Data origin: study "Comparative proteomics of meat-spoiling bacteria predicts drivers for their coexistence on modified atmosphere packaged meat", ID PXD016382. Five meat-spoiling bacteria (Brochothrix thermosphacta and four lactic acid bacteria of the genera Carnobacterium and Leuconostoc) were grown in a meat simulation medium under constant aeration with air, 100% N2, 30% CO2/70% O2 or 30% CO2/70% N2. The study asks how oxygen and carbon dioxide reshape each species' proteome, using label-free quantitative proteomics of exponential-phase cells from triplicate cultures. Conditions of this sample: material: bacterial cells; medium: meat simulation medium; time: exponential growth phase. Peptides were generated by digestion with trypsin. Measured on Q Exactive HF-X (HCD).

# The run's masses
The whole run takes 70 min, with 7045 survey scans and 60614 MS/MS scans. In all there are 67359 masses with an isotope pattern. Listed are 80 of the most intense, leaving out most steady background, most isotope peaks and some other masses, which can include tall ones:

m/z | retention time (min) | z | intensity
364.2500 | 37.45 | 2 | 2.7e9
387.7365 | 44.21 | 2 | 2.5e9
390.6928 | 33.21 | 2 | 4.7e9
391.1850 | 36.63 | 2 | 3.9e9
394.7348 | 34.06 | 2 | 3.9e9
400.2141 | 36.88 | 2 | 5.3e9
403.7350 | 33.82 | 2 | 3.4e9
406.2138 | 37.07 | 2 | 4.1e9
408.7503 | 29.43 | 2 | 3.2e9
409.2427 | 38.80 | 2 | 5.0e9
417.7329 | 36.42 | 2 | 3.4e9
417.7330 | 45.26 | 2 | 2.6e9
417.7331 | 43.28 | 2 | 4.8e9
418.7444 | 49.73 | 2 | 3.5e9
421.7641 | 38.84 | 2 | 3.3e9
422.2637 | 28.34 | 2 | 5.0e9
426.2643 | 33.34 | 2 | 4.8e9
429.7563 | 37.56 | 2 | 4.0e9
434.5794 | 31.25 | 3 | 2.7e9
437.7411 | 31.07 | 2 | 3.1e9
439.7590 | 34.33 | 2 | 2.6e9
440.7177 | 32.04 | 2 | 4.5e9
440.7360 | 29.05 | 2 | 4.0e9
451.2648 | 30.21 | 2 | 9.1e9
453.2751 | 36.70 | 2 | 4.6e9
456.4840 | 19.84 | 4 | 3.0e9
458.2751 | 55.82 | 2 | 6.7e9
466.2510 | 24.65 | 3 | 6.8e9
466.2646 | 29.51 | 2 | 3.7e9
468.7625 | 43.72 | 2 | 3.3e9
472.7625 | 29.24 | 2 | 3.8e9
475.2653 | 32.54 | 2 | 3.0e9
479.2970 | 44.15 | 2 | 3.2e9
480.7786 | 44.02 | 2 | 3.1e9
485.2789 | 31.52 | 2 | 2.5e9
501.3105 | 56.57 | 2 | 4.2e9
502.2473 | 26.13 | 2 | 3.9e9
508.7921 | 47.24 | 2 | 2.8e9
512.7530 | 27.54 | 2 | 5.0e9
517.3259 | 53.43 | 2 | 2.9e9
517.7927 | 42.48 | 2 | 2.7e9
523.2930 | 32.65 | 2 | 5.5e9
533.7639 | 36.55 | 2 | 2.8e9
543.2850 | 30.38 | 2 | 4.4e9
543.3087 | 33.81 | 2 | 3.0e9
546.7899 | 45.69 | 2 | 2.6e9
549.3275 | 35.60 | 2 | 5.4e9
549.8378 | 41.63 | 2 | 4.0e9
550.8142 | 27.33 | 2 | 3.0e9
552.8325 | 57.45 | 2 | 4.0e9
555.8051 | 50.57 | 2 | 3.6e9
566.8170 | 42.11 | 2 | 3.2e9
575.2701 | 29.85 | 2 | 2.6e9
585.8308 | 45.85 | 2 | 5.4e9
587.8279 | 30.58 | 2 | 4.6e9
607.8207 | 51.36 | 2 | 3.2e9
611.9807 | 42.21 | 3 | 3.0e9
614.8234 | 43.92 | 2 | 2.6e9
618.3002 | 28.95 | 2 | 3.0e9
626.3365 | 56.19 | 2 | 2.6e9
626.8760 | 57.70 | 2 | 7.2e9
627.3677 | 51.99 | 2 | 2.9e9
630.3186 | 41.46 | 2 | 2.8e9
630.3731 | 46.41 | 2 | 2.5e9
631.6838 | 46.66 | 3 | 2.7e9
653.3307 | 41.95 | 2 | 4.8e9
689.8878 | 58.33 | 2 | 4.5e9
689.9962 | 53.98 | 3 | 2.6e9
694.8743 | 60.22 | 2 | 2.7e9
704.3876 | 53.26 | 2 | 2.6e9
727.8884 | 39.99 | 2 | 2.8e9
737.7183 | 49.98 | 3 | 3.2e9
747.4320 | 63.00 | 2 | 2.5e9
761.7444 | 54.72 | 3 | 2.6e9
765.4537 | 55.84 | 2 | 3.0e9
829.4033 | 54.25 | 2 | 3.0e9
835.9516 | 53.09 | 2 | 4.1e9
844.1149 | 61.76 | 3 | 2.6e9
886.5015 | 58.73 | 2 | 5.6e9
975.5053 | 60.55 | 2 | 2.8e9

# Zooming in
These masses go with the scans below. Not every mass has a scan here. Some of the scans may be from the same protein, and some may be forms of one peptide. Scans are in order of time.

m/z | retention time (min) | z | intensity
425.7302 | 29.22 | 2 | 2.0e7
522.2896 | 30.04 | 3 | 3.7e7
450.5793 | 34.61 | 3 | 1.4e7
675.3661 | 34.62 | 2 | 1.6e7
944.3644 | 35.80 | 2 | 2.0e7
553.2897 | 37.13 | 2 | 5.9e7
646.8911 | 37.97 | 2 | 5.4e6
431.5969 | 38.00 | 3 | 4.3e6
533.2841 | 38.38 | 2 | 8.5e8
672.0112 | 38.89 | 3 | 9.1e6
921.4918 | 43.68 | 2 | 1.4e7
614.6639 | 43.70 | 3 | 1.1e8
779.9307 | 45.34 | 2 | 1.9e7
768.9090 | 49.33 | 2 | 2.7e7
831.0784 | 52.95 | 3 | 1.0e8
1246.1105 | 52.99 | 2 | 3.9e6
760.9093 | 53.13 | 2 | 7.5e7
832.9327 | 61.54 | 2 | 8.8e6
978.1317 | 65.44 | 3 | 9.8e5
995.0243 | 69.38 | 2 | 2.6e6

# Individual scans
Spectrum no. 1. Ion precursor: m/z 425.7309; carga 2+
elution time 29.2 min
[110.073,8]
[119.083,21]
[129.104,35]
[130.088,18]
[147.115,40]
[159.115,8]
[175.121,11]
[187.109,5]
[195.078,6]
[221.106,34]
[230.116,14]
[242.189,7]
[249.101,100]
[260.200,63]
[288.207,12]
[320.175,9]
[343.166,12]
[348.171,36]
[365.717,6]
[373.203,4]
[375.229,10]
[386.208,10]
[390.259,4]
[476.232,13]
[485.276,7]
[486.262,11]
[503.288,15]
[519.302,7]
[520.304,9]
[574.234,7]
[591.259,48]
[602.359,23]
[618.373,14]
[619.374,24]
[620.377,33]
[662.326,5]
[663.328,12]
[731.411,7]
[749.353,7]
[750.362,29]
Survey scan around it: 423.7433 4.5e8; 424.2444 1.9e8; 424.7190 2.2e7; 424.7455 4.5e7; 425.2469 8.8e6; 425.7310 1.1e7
Likeliest peptide: [Gln->pyro-Glu]-QHVQDLK [secure, 99%]
Source protein: Tryptophan--tRNA ligase (trpS, A0A9Q3SX07)
Labelled peaks: 147.12 y(1) | 260.20 y(2) | 375.23 y(3) | 503.29 y(4) | 602.36 y(5) | 249.10 b(2) | 348.17 b(3) | 476.23 b(4) | 591.26 b(5) | 129.10 y(1)-18 | 130.09 y(1)-17 | 242.19 y(2)-18 | 485.28 y(4)-18 | 486.26 y(4)-17 | 574.23 b(5)-17 | 221.11 a(2) | 320.18 a(3) | 343.17 int. VQD | 110.07 imm. H

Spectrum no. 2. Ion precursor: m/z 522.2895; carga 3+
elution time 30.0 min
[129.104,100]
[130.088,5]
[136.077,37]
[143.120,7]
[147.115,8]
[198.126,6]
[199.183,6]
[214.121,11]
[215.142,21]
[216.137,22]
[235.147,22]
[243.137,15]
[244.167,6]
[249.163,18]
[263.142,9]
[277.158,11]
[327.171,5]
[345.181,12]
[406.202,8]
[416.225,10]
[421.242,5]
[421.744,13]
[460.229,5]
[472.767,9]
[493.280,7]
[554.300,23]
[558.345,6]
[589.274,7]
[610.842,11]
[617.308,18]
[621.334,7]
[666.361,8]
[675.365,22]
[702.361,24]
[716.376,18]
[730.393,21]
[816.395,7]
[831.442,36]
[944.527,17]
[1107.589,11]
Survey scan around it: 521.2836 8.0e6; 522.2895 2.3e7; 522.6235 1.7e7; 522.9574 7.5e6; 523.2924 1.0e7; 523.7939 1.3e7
Likeliest peptide: SKEIYLTGDRPTGK [secure, 99%]
Source protein: Tryptophan--tRNA ligase (trpS, A0A9Q3SX07)
Labelled peaks: 147.12 y(1) | 558.35 y(5) | 730.39 y(7) | 831.44 y(8) | 416.23 y(8)^2 | 944.53 y(9) | 472.77 y(9)^2 | 1107.59 y(10) | 554.30 y(10)^2 | 610.84 y(11)^2 | 675.37 y(12)^2 | 493.28 y(13)^3 | 216.14 b(2) | 345.18 b(3) | 621.33 b(5) | 129.10 y(1)-18 | 130.09 y(1)-17 | 666.36 y(12)-18^2 | 198.13 b(2)-18 | 327.17 b(3)-18 | 215.14 int. LT | 243.14 int. EI | 249.16 int. IY-28 | 277.16 int. IY | 406.20 int. EIY | 136.08 imm. Y

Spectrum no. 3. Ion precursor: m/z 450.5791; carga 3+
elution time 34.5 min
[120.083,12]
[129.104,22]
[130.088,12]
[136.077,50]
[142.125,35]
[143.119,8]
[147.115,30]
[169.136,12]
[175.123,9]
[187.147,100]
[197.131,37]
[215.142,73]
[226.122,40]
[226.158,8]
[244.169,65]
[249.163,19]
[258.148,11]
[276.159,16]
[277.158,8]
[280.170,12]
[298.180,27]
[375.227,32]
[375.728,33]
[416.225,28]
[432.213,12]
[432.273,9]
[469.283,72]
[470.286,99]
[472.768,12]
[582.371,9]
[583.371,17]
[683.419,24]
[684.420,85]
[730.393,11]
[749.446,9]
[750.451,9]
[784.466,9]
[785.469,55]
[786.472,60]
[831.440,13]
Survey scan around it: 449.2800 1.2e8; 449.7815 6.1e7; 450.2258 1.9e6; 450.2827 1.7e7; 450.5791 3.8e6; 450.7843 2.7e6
Against scan 2, the neutral mass is about 215.13 Da lighter. Recurring here: scan 2's y(1), y(7), y(8), y(8)^2 and y(9)^2.
Likeliest peptide: EIYLTGDRPTGK [probable, 90%]
Source protein: Tryptophan--tRNA ligase (trpS, A0A9Q3SX07)
Labelled peaks: 147.12 y(1) | 730.39 y(7) | 831.44 y(8) | 416.23 y(8)^2 | 472.77 y(9)^2 | 129.10 y(1)-18 | 130.09 y(1)-17 | 215.14 a(2) | 136.08 imm. Y
Another precursor seems to contribute: ITTLPQPK, charge 2, m/z 449.28; its peaks: 244.17 y(2) | 469.28 y(4) | 582.37 y(5) | 683.42 y(6) | 784.47 y(7)

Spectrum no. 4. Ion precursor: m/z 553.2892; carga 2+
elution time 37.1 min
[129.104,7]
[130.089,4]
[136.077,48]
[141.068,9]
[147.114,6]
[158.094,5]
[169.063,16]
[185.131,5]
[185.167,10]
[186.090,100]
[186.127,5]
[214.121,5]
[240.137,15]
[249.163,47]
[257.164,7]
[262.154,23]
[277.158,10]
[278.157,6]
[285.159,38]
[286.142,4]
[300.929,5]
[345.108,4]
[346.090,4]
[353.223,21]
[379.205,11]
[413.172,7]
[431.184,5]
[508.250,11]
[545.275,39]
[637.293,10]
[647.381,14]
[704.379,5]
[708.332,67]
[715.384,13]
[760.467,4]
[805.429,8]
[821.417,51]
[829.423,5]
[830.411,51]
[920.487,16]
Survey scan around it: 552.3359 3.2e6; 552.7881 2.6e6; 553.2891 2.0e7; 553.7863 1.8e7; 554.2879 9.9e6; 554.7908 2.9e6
Likeliest peptide: ANVIAEETMK [secure, 99%]
Source protein: Tryptophan--tRNA ligase (trpS, A0A9Q3SX07)
Labelled peaks: 147.11 y(1) | 278.16 y(2) | 379.21 y(3) | 508.25 y(4) | 637.29 y(5) | 708.33 y(6) | 821.42 y(7) | 920.49 y(8) | 186.09 b(2) | 285.16 b(3) | 129.10 y(1)-18 | 130.09 y(1)-17 | 169.06 b(2)-17 | 158.09 a(2) | 257.16 a(3) | 185.13 int. IA | 186.13 int. NV-28 | 214.12 int. NV | 431.18 int. AEET

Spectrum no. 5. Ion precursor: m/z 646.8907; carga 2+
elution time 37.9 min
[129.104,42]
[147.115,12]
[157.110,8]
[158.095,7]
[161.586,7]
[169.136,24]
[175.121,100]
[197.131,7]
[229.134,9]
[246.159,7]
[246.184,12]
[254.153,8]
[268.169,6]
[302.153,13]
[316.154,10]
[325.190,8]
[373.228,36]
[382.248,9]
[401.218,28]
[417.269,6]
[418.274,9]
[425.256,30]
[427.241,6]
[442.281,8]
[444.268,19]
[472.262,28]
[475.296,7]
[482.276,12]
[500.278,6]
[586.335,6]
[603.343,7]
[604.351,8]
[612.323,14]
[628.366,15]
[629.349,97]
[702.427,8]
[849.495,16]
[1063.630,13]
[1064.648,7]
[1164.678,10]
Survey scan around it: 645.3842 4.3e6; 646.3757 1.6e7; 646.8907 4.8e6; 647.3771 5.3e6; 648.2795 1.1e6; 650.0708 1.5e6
Likeliest peptide: KTTIFVQSQIK [probable, 90%]
Source protein: Tryptophan--tRNA ligase (trpS, A0A9Q3SX07)
Labelled peaks: 147.12 y(1) | 475.30 y(4) | 702.43 y(6) | 849.50 y(7) | 425.26 y(7)^2 | 1063.63 y(9) | 1164.68 y(10) | 129.10 y(1)-18

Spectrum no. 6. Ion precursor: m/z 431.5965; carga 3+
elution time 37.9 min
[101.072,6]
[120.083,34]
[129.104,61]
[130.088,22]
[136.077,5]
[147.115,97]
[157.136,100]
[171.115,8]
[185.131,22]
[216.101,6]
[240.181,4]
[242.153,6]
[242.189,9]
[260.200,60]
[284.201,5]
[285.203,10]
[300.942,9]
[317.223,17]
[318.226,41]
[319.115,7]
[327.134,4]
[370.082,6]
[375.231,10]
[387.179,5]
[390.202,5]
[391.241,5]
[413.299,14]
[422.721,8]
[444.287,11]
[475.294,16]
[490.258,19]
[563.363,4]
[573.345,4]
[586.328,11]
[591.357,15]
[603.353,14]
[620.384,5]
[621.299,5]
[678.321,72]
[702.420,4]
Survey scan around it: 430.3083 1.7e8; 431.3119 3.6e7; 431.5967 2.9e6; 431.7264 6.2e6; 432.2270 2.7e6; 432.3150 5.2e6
The same neutral mass as scan 5, at another charge and at about the same time. Recurring here: that scan's y(1), y(4) and y(6).
Likeliest peptide: KTTIFVQSQIK [secure, 99%]
Source protein: Tryptophan--tRNA ligase (trpS, A0A9Q3SX07)
Labelled peaks: 147.12 y(1) | 260.20 y(2) | 475.29 y(4) | 603.35 y(5) | 702.42 y(6) | 444.29 b(4) | 591.36 b(5) | 129.10 y(1)-18 | 130.09 y(1)-17 | 242.19 y(2)-18 | 586.33 y(5)-17 | 573.35 b(5)-18 | 563.36 a(5) | 101.07 imm. Q | 120.08 imm. F

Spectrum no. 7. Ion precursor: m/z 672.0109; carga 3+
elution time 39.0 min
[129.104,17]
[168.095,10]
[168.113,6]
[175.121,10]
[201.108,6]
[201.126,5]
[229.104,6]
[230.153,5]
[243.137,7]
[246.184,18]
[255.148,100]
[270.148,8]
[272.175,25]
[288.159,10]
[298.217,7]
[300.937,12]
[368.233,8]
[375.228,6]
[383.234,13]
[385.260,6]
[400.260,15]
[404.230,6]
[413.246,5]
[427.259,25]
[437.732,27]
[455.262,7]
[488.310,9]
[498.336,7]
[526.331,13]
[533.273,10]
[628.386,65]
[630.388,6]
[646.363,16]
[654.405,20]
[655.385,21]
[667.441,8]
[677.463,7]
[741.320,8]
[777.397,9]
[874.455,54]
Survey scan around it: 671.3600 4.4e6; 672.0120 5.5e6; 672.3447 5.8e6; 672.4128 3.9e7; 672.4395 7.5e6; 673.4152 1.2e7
Likeliest peptide: ATKVPVGDDQEPMLEQTR [probable, 90%]
Source protein: Tryptophan--tRNA ligase (trpS, A0A9Q3SX07)
Labelled peaks: 175.12 y(1) | 404.23 y(3) | 533.27 y(4) | 646.36 y(5) | 777.40 y(6) | 874.46 y(7) | 437.73 y(7)^2 | 400.26 b(4) | 383.23 b(4)-17

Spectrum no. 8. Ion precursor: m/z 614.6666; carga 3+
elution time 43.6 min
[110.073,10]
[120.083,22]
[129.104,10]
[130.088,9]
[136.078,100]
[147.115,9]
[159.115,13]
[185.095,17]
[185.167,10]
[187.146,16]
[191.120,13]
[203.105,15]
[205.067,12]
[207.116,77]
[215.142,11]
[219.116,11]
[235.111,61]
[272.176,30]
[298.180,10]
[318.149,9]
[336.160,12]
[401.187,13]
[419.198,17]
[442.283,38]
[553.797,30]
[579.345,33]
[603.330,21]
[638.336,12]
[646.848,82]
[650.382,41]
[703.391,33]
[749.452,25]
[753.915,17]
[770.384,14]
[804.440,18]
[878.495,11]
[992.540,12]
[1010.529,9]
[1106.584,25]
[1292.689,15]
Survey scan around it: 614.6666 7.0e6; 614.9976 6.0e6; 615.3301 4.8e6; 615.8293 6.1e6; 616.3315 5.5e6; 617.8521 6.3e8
Likeliest peptide: YATTISVNNEVAHGLPR [probable, 90%]
Source protein: Methionine aminopeptidase (map, A0A9Q3SUJ8)
Labelled peaks: 272.18 y(2) | 442.28 y(4) | 579.35 y(5) | 650.38 y(6) | 749.45 y(7) | 878.50 y(8) | 992.54 y(9) | 1106.58 y(10) | 553.80 y(10)^2 | 603.33 y(11)^2 | 1292.69 y(12) | 646.85 y(12)^2 | 703.39 y(13)^2 | 753.92 y(14)^2 | 804.44 y(15)^2 | 235.11 b(2) | 336.16 b(3) | 638.34 y(12)-17^2 | 318.15 b(3)-18 | 419.20 b(4)-18 | 207.12 a(2) | 185.10 int. TT-18 | 187.15 int. TI-28 | 203.11 int. TT | 215.14 int. TI | 110.07 imm. H | 136.08 imm. Y

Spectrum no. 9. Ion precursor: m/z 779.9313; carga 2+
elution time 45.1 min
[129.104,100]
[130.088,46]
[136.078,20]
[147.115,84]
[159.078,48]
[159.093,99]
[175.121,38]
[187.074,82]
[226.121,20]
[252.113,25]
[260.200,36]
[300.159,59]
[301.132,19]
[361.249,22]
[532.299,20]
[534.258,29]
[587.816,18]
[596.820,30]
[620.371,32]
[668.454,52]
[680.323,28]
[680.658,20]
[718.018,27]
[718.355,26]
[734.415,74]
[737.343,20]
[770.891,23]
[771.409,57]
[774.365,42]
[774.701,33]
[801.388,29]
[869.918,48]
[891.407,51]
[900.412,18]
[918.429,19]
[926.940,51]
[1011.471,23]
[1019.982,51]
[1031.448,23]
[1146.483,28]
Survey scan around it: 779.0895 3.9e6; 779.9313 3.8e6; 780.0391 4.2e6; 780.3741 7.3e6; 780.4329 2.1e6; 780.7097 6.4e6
Likeliest peptide: RQEYAQDIPAVLR [uncertain, 60%]
Source protein: Tryptophan--tRNA ligase (trpS, A0A9Q3SX07), if the peptide is right
Labelled peaks: 175.12 y(1) | 668.45 y(6) | 891.41 b(7) | 771.41 precursor-17^2 | 136.08 imm. Y

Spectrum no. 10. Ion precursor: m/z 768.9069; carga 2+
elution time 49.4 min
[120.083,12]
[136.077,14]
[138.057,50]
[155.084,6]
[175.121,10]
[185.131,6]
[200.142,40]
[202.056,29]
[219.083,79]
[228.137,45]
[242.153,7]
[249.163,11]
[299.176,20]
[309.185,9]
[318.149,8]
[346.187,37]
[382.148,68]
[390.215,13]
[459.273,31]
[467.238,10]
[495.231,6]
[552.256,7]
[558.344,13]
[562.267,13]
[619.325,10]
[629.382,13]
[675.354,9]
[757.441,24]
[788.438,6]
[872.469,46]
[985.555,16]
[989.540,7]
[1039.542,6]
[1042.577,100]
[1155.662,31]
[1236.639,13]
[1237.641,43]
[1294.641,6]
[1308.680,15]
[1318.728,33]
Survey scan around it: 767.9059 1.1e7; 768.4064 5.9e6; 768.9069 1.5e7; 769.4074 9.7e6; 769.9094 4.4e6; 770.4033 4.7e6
Likeliest peptide: AM[Oxidation]YLGIDQAVIGNR [secure, 99%]
Source protein: Methionine aminopeptidase (map, A0A9Q3SUJ8)
Labelled peaks: 175.12 y(1) | 346.19 y(3) | 459.27 y(4) | 558.34 y(5) | 629.38 y(6) | 757.44 y(7) | 872.47 y(8) | 985.56 y(9) | 1042.58 y(10) | 1155.66 y(11) | 1318.73 y(12) | 219.08 b(2) | 382.15 b(3) | 495.23 b(4) | 552.26 b(5) | 155.08 b(2)-64 | 318.15 b(3)-64 | 467.24 a(4) | 299.18 int. QAV | 136.08 imm. Y

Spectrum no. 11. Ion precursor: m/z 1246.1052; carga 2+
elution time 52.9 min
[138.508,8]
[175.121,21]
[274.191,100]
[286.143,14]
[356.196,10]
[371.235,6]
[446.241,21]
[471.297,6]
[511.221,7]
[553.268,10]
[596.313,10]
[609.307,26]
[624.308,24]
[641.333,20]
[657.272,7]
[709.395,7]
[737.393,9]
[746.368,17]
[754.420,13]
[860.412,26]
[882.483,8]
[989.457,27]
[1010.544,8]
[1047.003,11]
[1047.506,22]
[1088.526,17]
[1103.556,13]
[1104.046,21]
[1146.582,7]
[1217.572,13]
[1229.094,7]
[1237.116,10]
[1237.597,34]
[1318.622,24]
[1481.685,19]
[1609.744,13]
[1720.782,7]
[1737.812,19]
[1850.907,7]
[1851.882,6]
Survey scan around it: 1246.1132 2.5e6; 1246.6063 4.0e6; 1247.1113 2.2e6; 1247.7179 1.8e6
Likeliest peptide: IGDIGNAIQQYTEVENHYGDVR [probable, 90%]
Source protein: Methionine aminopeptidase (map, A0A9Q3SUJ8)
Labelled peaks: 175.12 y(1) | 274.19 y(2) | 446.24 y(4) | 609.31 y(5) | 746.37 y(6) | 860.41 y(7) | 989.46 y(8) | 1088.53 y(9) | 1217.57 y(10) | 1318.62 y(11) | 1481.69 y(12) | 1609.74 y(13) | 1737.81 y(14) | 1850.91 y(15) | 1047.00 y(18)^2 | 286.14 b(3) | 641.33 b(7) | 754.42 b(8) | 882.48 b(9) | 1010.54 b(10) | 1720.78 y(14)-17 | 553.27 b(6)-17 | 624.31 b(7)-17 | 737.39 b(8)-17 | 1237.12 precursor-18^2 | 1237.60 precursor-17^2 | 356.20 int. IGNA | 1047.51 y(18)^2 iso1

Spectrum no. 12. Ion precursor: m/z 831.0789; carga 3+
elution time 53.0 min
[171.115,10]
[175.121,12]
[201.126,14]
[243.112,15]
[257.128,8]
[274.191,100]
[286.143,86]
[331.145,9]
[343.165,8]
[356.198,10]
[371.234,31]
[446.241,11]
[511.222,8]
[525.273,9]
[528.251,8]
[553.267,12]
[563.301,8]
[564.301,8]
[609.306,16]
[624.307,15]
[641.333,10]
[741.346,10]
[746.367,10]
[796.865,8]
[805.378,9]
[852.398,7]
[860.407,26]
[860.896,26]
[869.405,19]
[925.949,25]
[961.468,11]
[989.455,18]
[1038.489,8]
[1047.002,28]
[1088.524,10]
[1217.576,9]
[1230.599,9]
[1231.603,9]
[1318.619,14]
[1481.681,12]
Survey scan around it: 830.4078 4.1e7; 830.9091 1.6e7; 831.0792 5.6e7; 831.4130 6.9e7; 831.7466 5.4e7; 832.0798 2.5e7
The same neutral mass as scan 11, at another charge and at about the same time. Shared peaks include that scan's y(6), y(7), y(8), y(9), y(10), y(11), y(12) and y(18)^2.
Likeliest peptide: IGDIGNAIQQYTEVENHYGDVR [secure, 99%]
Source protein: Methionine aminopeptidase (map, A0A9Q3SUJ8)
Labelled peaks: 175.12 y(1) | 274.19 y(2) | 446.24 y(4) | 609.31 y(5) | 746.37 y(6) | 860.41 y(7) | 989.46 y(8) | 1088.52 y(9) | 1217.58 y(10) | 1318.62 y(11) | 1481.68 y(12) | 741.35 y(12)^2 | 805.38 y(13)^2 | 869.41 y(14)^2 | 925.95 y(15)^2 | 961.47 y(16)^2 | 1047.00 y(18)^2 | 171.12 b(2) | 286.14 b(3) | 641.33 b(7) | 796.87 y(13)-17^2 | 860.90 y(14)-17^2 | 1038.49 y(18)-17^2 | 553.27 b(6)-17 | 624.31 b(7)-17 | 243.11 int. GNA | 257.13 int. QQ | 343.17 int. VEN | 356.20 int. IGNA

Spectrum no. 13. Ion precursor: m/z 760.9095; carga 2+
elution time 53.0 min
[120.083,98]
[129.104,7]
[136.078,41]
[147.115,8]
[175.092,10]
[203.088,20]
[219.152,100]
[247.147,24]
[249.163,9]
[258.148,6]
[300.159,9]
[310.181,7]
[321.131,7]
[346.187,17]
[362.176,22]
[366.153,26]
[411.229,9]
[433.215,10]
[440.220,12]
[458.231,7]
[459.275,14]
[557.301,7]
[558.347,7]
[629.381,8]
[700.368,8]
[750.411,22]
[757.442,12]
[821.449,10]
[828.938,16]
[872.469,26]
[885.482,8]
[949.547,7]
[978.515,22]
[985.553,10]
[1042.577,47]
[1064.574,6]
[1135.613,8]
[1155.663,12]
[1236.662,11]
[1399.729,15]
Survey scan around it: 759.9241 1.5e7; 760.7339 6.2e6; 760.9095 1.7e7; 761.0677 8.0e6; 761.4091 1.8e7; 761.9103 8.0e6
Compared with scan 10, this peptide measures about 15.99 Da lighter. The peaks in common include scan 10's y(4), y(5), y(6), y(7), y(8), y(9), y(10) and y(11). Moved by the same mass: that scan's b(2) to 203.09, b(3) to 366.15.
Likeliest peptide: AMYLGIDQAVIGNR [secure, 99%]
Source protein: Methionine aminopeptidase (map, A0A9Q3SUJ8)
Labelled peaks: 346.19 y(3) | 459.28 y(4) | 558.35 y(5) | 629.38 y(6) | 757.44 y(7) | 872.47 y(8) | 985.55 y(9) | 1042.58 y(10) | 1155.66 y(11) | 203.09 b(2) | 366.15 b(3) | 175.09 a(2) | 136.08 imm. Y

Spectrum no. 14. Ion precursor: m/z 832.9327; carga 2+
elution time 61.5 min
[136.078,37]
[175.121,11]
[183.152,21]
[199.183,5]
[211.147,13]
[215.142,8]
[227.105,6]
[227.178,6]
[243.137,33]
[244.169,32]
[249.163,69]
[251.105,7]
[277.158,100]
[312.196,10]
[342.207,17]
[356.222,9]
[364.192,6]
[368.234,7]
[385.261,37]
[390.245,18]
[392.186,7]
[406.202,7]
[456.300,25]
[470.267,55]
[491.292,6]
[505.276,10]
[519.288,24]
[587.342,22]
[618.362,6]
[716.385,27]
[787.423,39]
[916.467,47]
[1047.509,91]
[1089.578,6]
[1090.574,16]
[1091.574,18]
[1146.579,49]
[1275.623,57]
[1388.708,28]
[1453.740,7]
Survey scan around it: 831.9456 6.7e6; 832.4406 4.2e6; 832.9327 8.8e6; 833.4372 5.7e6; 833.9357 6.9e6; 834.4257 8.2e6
Likeliest peptide: YLIEVMEAEMAPIR [secure, 99%]
Source protein: Tryptophan--tRNA ligase (trpS, A0A9Q3SX07)
Labelled peaks: 175.12 y(1) | 385.26 y(3) | 456.30 y(4) | 587.34 y(5) | 716.39 y(6) | 787.42 y(7) | 916.47 y(8) | 1047.51 y(9) | 1146.58 y(10) | 1275.62 y(11) | 1388.71 y(12) | 277.16 b(2) | 390.25 b(3) | 519.29 b(4) | 618.36 b(5) | 368.23 y(3)-17 | 249.16 a(2) | 491.29 a(4) | 183.15 int. PI-28 | 199.18 int. LI-28 | 211.15 int. PI | 215.14 int. IE-28 | 227.18 int. LI | 243.14 int. IE | 342.21 int. IEV | 356.22 int. LIE | 136.08 imm. Y

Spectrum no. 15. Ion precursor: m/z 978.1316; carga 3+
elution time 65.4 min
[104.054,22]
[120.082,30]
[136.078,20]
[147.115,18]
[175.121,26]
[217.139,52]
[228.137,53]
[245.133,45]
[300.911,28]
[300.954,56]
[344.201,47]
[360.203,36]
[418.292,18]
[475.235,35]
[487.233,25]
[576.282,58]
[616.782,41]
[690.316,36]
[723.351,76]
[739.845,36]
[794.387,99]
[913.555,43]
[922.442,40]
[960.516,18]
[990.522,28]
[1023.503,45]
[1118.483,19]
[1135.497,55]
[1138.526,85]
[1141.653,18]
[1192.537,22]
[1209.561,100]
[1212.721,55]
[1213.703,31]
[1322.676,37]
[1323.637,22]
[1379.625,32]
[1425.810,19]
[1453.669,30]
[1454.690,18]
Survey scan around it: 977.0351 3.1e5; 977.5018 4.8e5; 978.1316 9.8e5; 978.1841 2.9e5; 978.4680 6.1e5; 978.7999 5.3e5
Likeliest peptide: VQMQNSGQFDPFVMIADTQAFTDNAR isolated at M+1 [secure, 99%]
Source protein: Tryptophan--tRNA ligase (trpS, A0A9Q3SX07)
Labelled peaks: 175.12 y(1) | 360.20 y(3) | 475.24 y(4) | 576.28 y(5) | 723.35 y(6) | 794.39 y(7) | 922.44 y(8) | 1023.50 y(9) | 1138.53 y(10) | 1209.56 y(11) | 228.14 b(2) | 487.23 b(4) | 1135.50 b(10) | 1379.63 b(12) | 1192.54 y(11)-17 | 1118.48 b(10)-17 | 245.13 int. PF | 344.20 int. PFV | 104.05 imm. M | 120.08 imm. F

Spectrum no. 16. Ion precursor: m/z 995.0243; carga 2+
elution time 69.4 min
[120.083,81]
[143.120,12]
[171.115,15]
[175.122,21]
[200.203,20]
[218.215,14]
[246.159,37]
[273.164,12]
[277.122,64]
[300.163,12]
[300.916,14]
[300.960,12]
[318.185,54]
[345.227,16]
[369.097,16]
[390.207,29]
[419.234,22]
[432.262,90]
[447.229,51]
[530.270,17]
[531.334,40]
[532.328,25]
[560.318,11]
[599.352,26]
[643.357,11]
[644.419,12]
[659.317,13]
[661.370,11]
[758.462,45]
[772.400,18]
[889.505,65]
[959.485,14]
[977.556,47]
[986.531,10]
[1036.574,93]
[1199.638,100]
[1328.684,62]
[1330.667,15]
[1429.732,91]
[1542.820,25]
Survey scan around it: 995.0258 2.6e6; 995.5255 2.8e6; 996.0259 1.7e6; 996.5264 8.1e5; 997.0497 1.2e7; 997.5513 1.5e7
Likeliest peptide: GLFELTEYFMNLVSVAR [secure, 99%]
Source protein: Tryptophan--tRNA ligase (trpS, A0A9Q3SX07)
Labelled peaks: 175.12 y(1) | 246.16 y(2) | 345.23 y(3) | 432.26 y(4) | 531.33 y(5) | 644.42 y(6) | 758.46 y(7) | 889.51 y(8) | 1036.57 y(9) | 1199.64 y(10) | 1328.68 y(11) | 1429.73 y(12) | 1542.82 y(13) | 171.12 b(2) | 318.19 b(3) | 447.23 b(4) | 560.32 b(5) | 661.37 b(6) | 643.36 b(6)-18 | 772.40 b(7)-18 | 143.12 a(2) | 419.23 a(4) | 277.12 int. FE | 390.21 int. LFE | 120.08 imm. F

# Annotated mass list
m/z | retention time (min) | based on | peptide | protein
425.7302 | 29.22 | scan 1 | [Gln->pyro-Glu]-QHVQDLK | trpS
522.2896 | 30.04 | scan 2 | SKEIYLTGDRPTGK | trpS
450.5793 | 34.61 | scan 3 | EIYLTGDRPTGK | trpS
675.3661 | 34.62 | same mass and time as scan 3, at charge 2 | EIYLTGDRPTGK | trpS
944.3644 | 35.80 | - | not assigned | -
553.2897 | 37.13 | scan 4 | ANVIAEETMK | trpS
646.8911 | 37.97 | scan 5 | KTTIFVQSQIK | trpS
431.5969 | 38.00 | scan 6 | KTTIFVQSQIK | trpS
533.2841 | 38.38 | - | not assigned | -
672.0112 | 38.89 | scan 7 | ATKVPVGDDQEPMLEQTR | trpS
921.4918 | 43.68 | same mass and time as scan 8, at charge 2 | YATTISVNNEVAHGLPR | map
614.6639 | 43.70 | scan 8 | YATTISVNNEVAHGLPR | map
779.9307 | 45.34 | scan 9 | RQEYAQDIPAVLR (uncertain) | trpS, if the peptide is right
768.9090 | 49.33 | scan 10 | AM[Oxidation]YLGIDQAVIGNR | map
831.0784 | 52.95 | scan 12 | IGDIGNAIQQYTEVENHYGDVR | map
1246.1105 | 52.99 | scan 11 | IGDIGNAIQQYTEVENHYGDVR | map
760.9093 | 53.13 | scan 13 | AMYLGIDQAVIGNR | map
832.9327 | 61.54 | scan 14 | YLIEVMEAEMAPIR | trpS
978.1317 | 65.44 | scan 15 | VQMQNSGQFDPFVMIADTQAFTDNAR isolated at M+1 | trpS
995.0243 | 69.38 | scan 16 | GLFELTEYFMNLVSVAR | trpS

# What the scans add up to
- Scans 1, 2, 3, 4, 5, 6, 7, 14, 15 and 16: 9 peptides of Tryptophan--tRNA ligase (trpS, A0A9Q3SX07). These scans cover residues 2-15, 29-54, 79-106, 146-163, 258-264, 280-293 and 317-326 of its 338 residues. Scan 9 may belong here too.
- Scans 8, 10, 11, 12 and 13: 3 peptides of Methionine aminopeptidase (map, A0A9Q3SUJ8). These scans cover residues 65-81 and 130-165 of its 262 residues.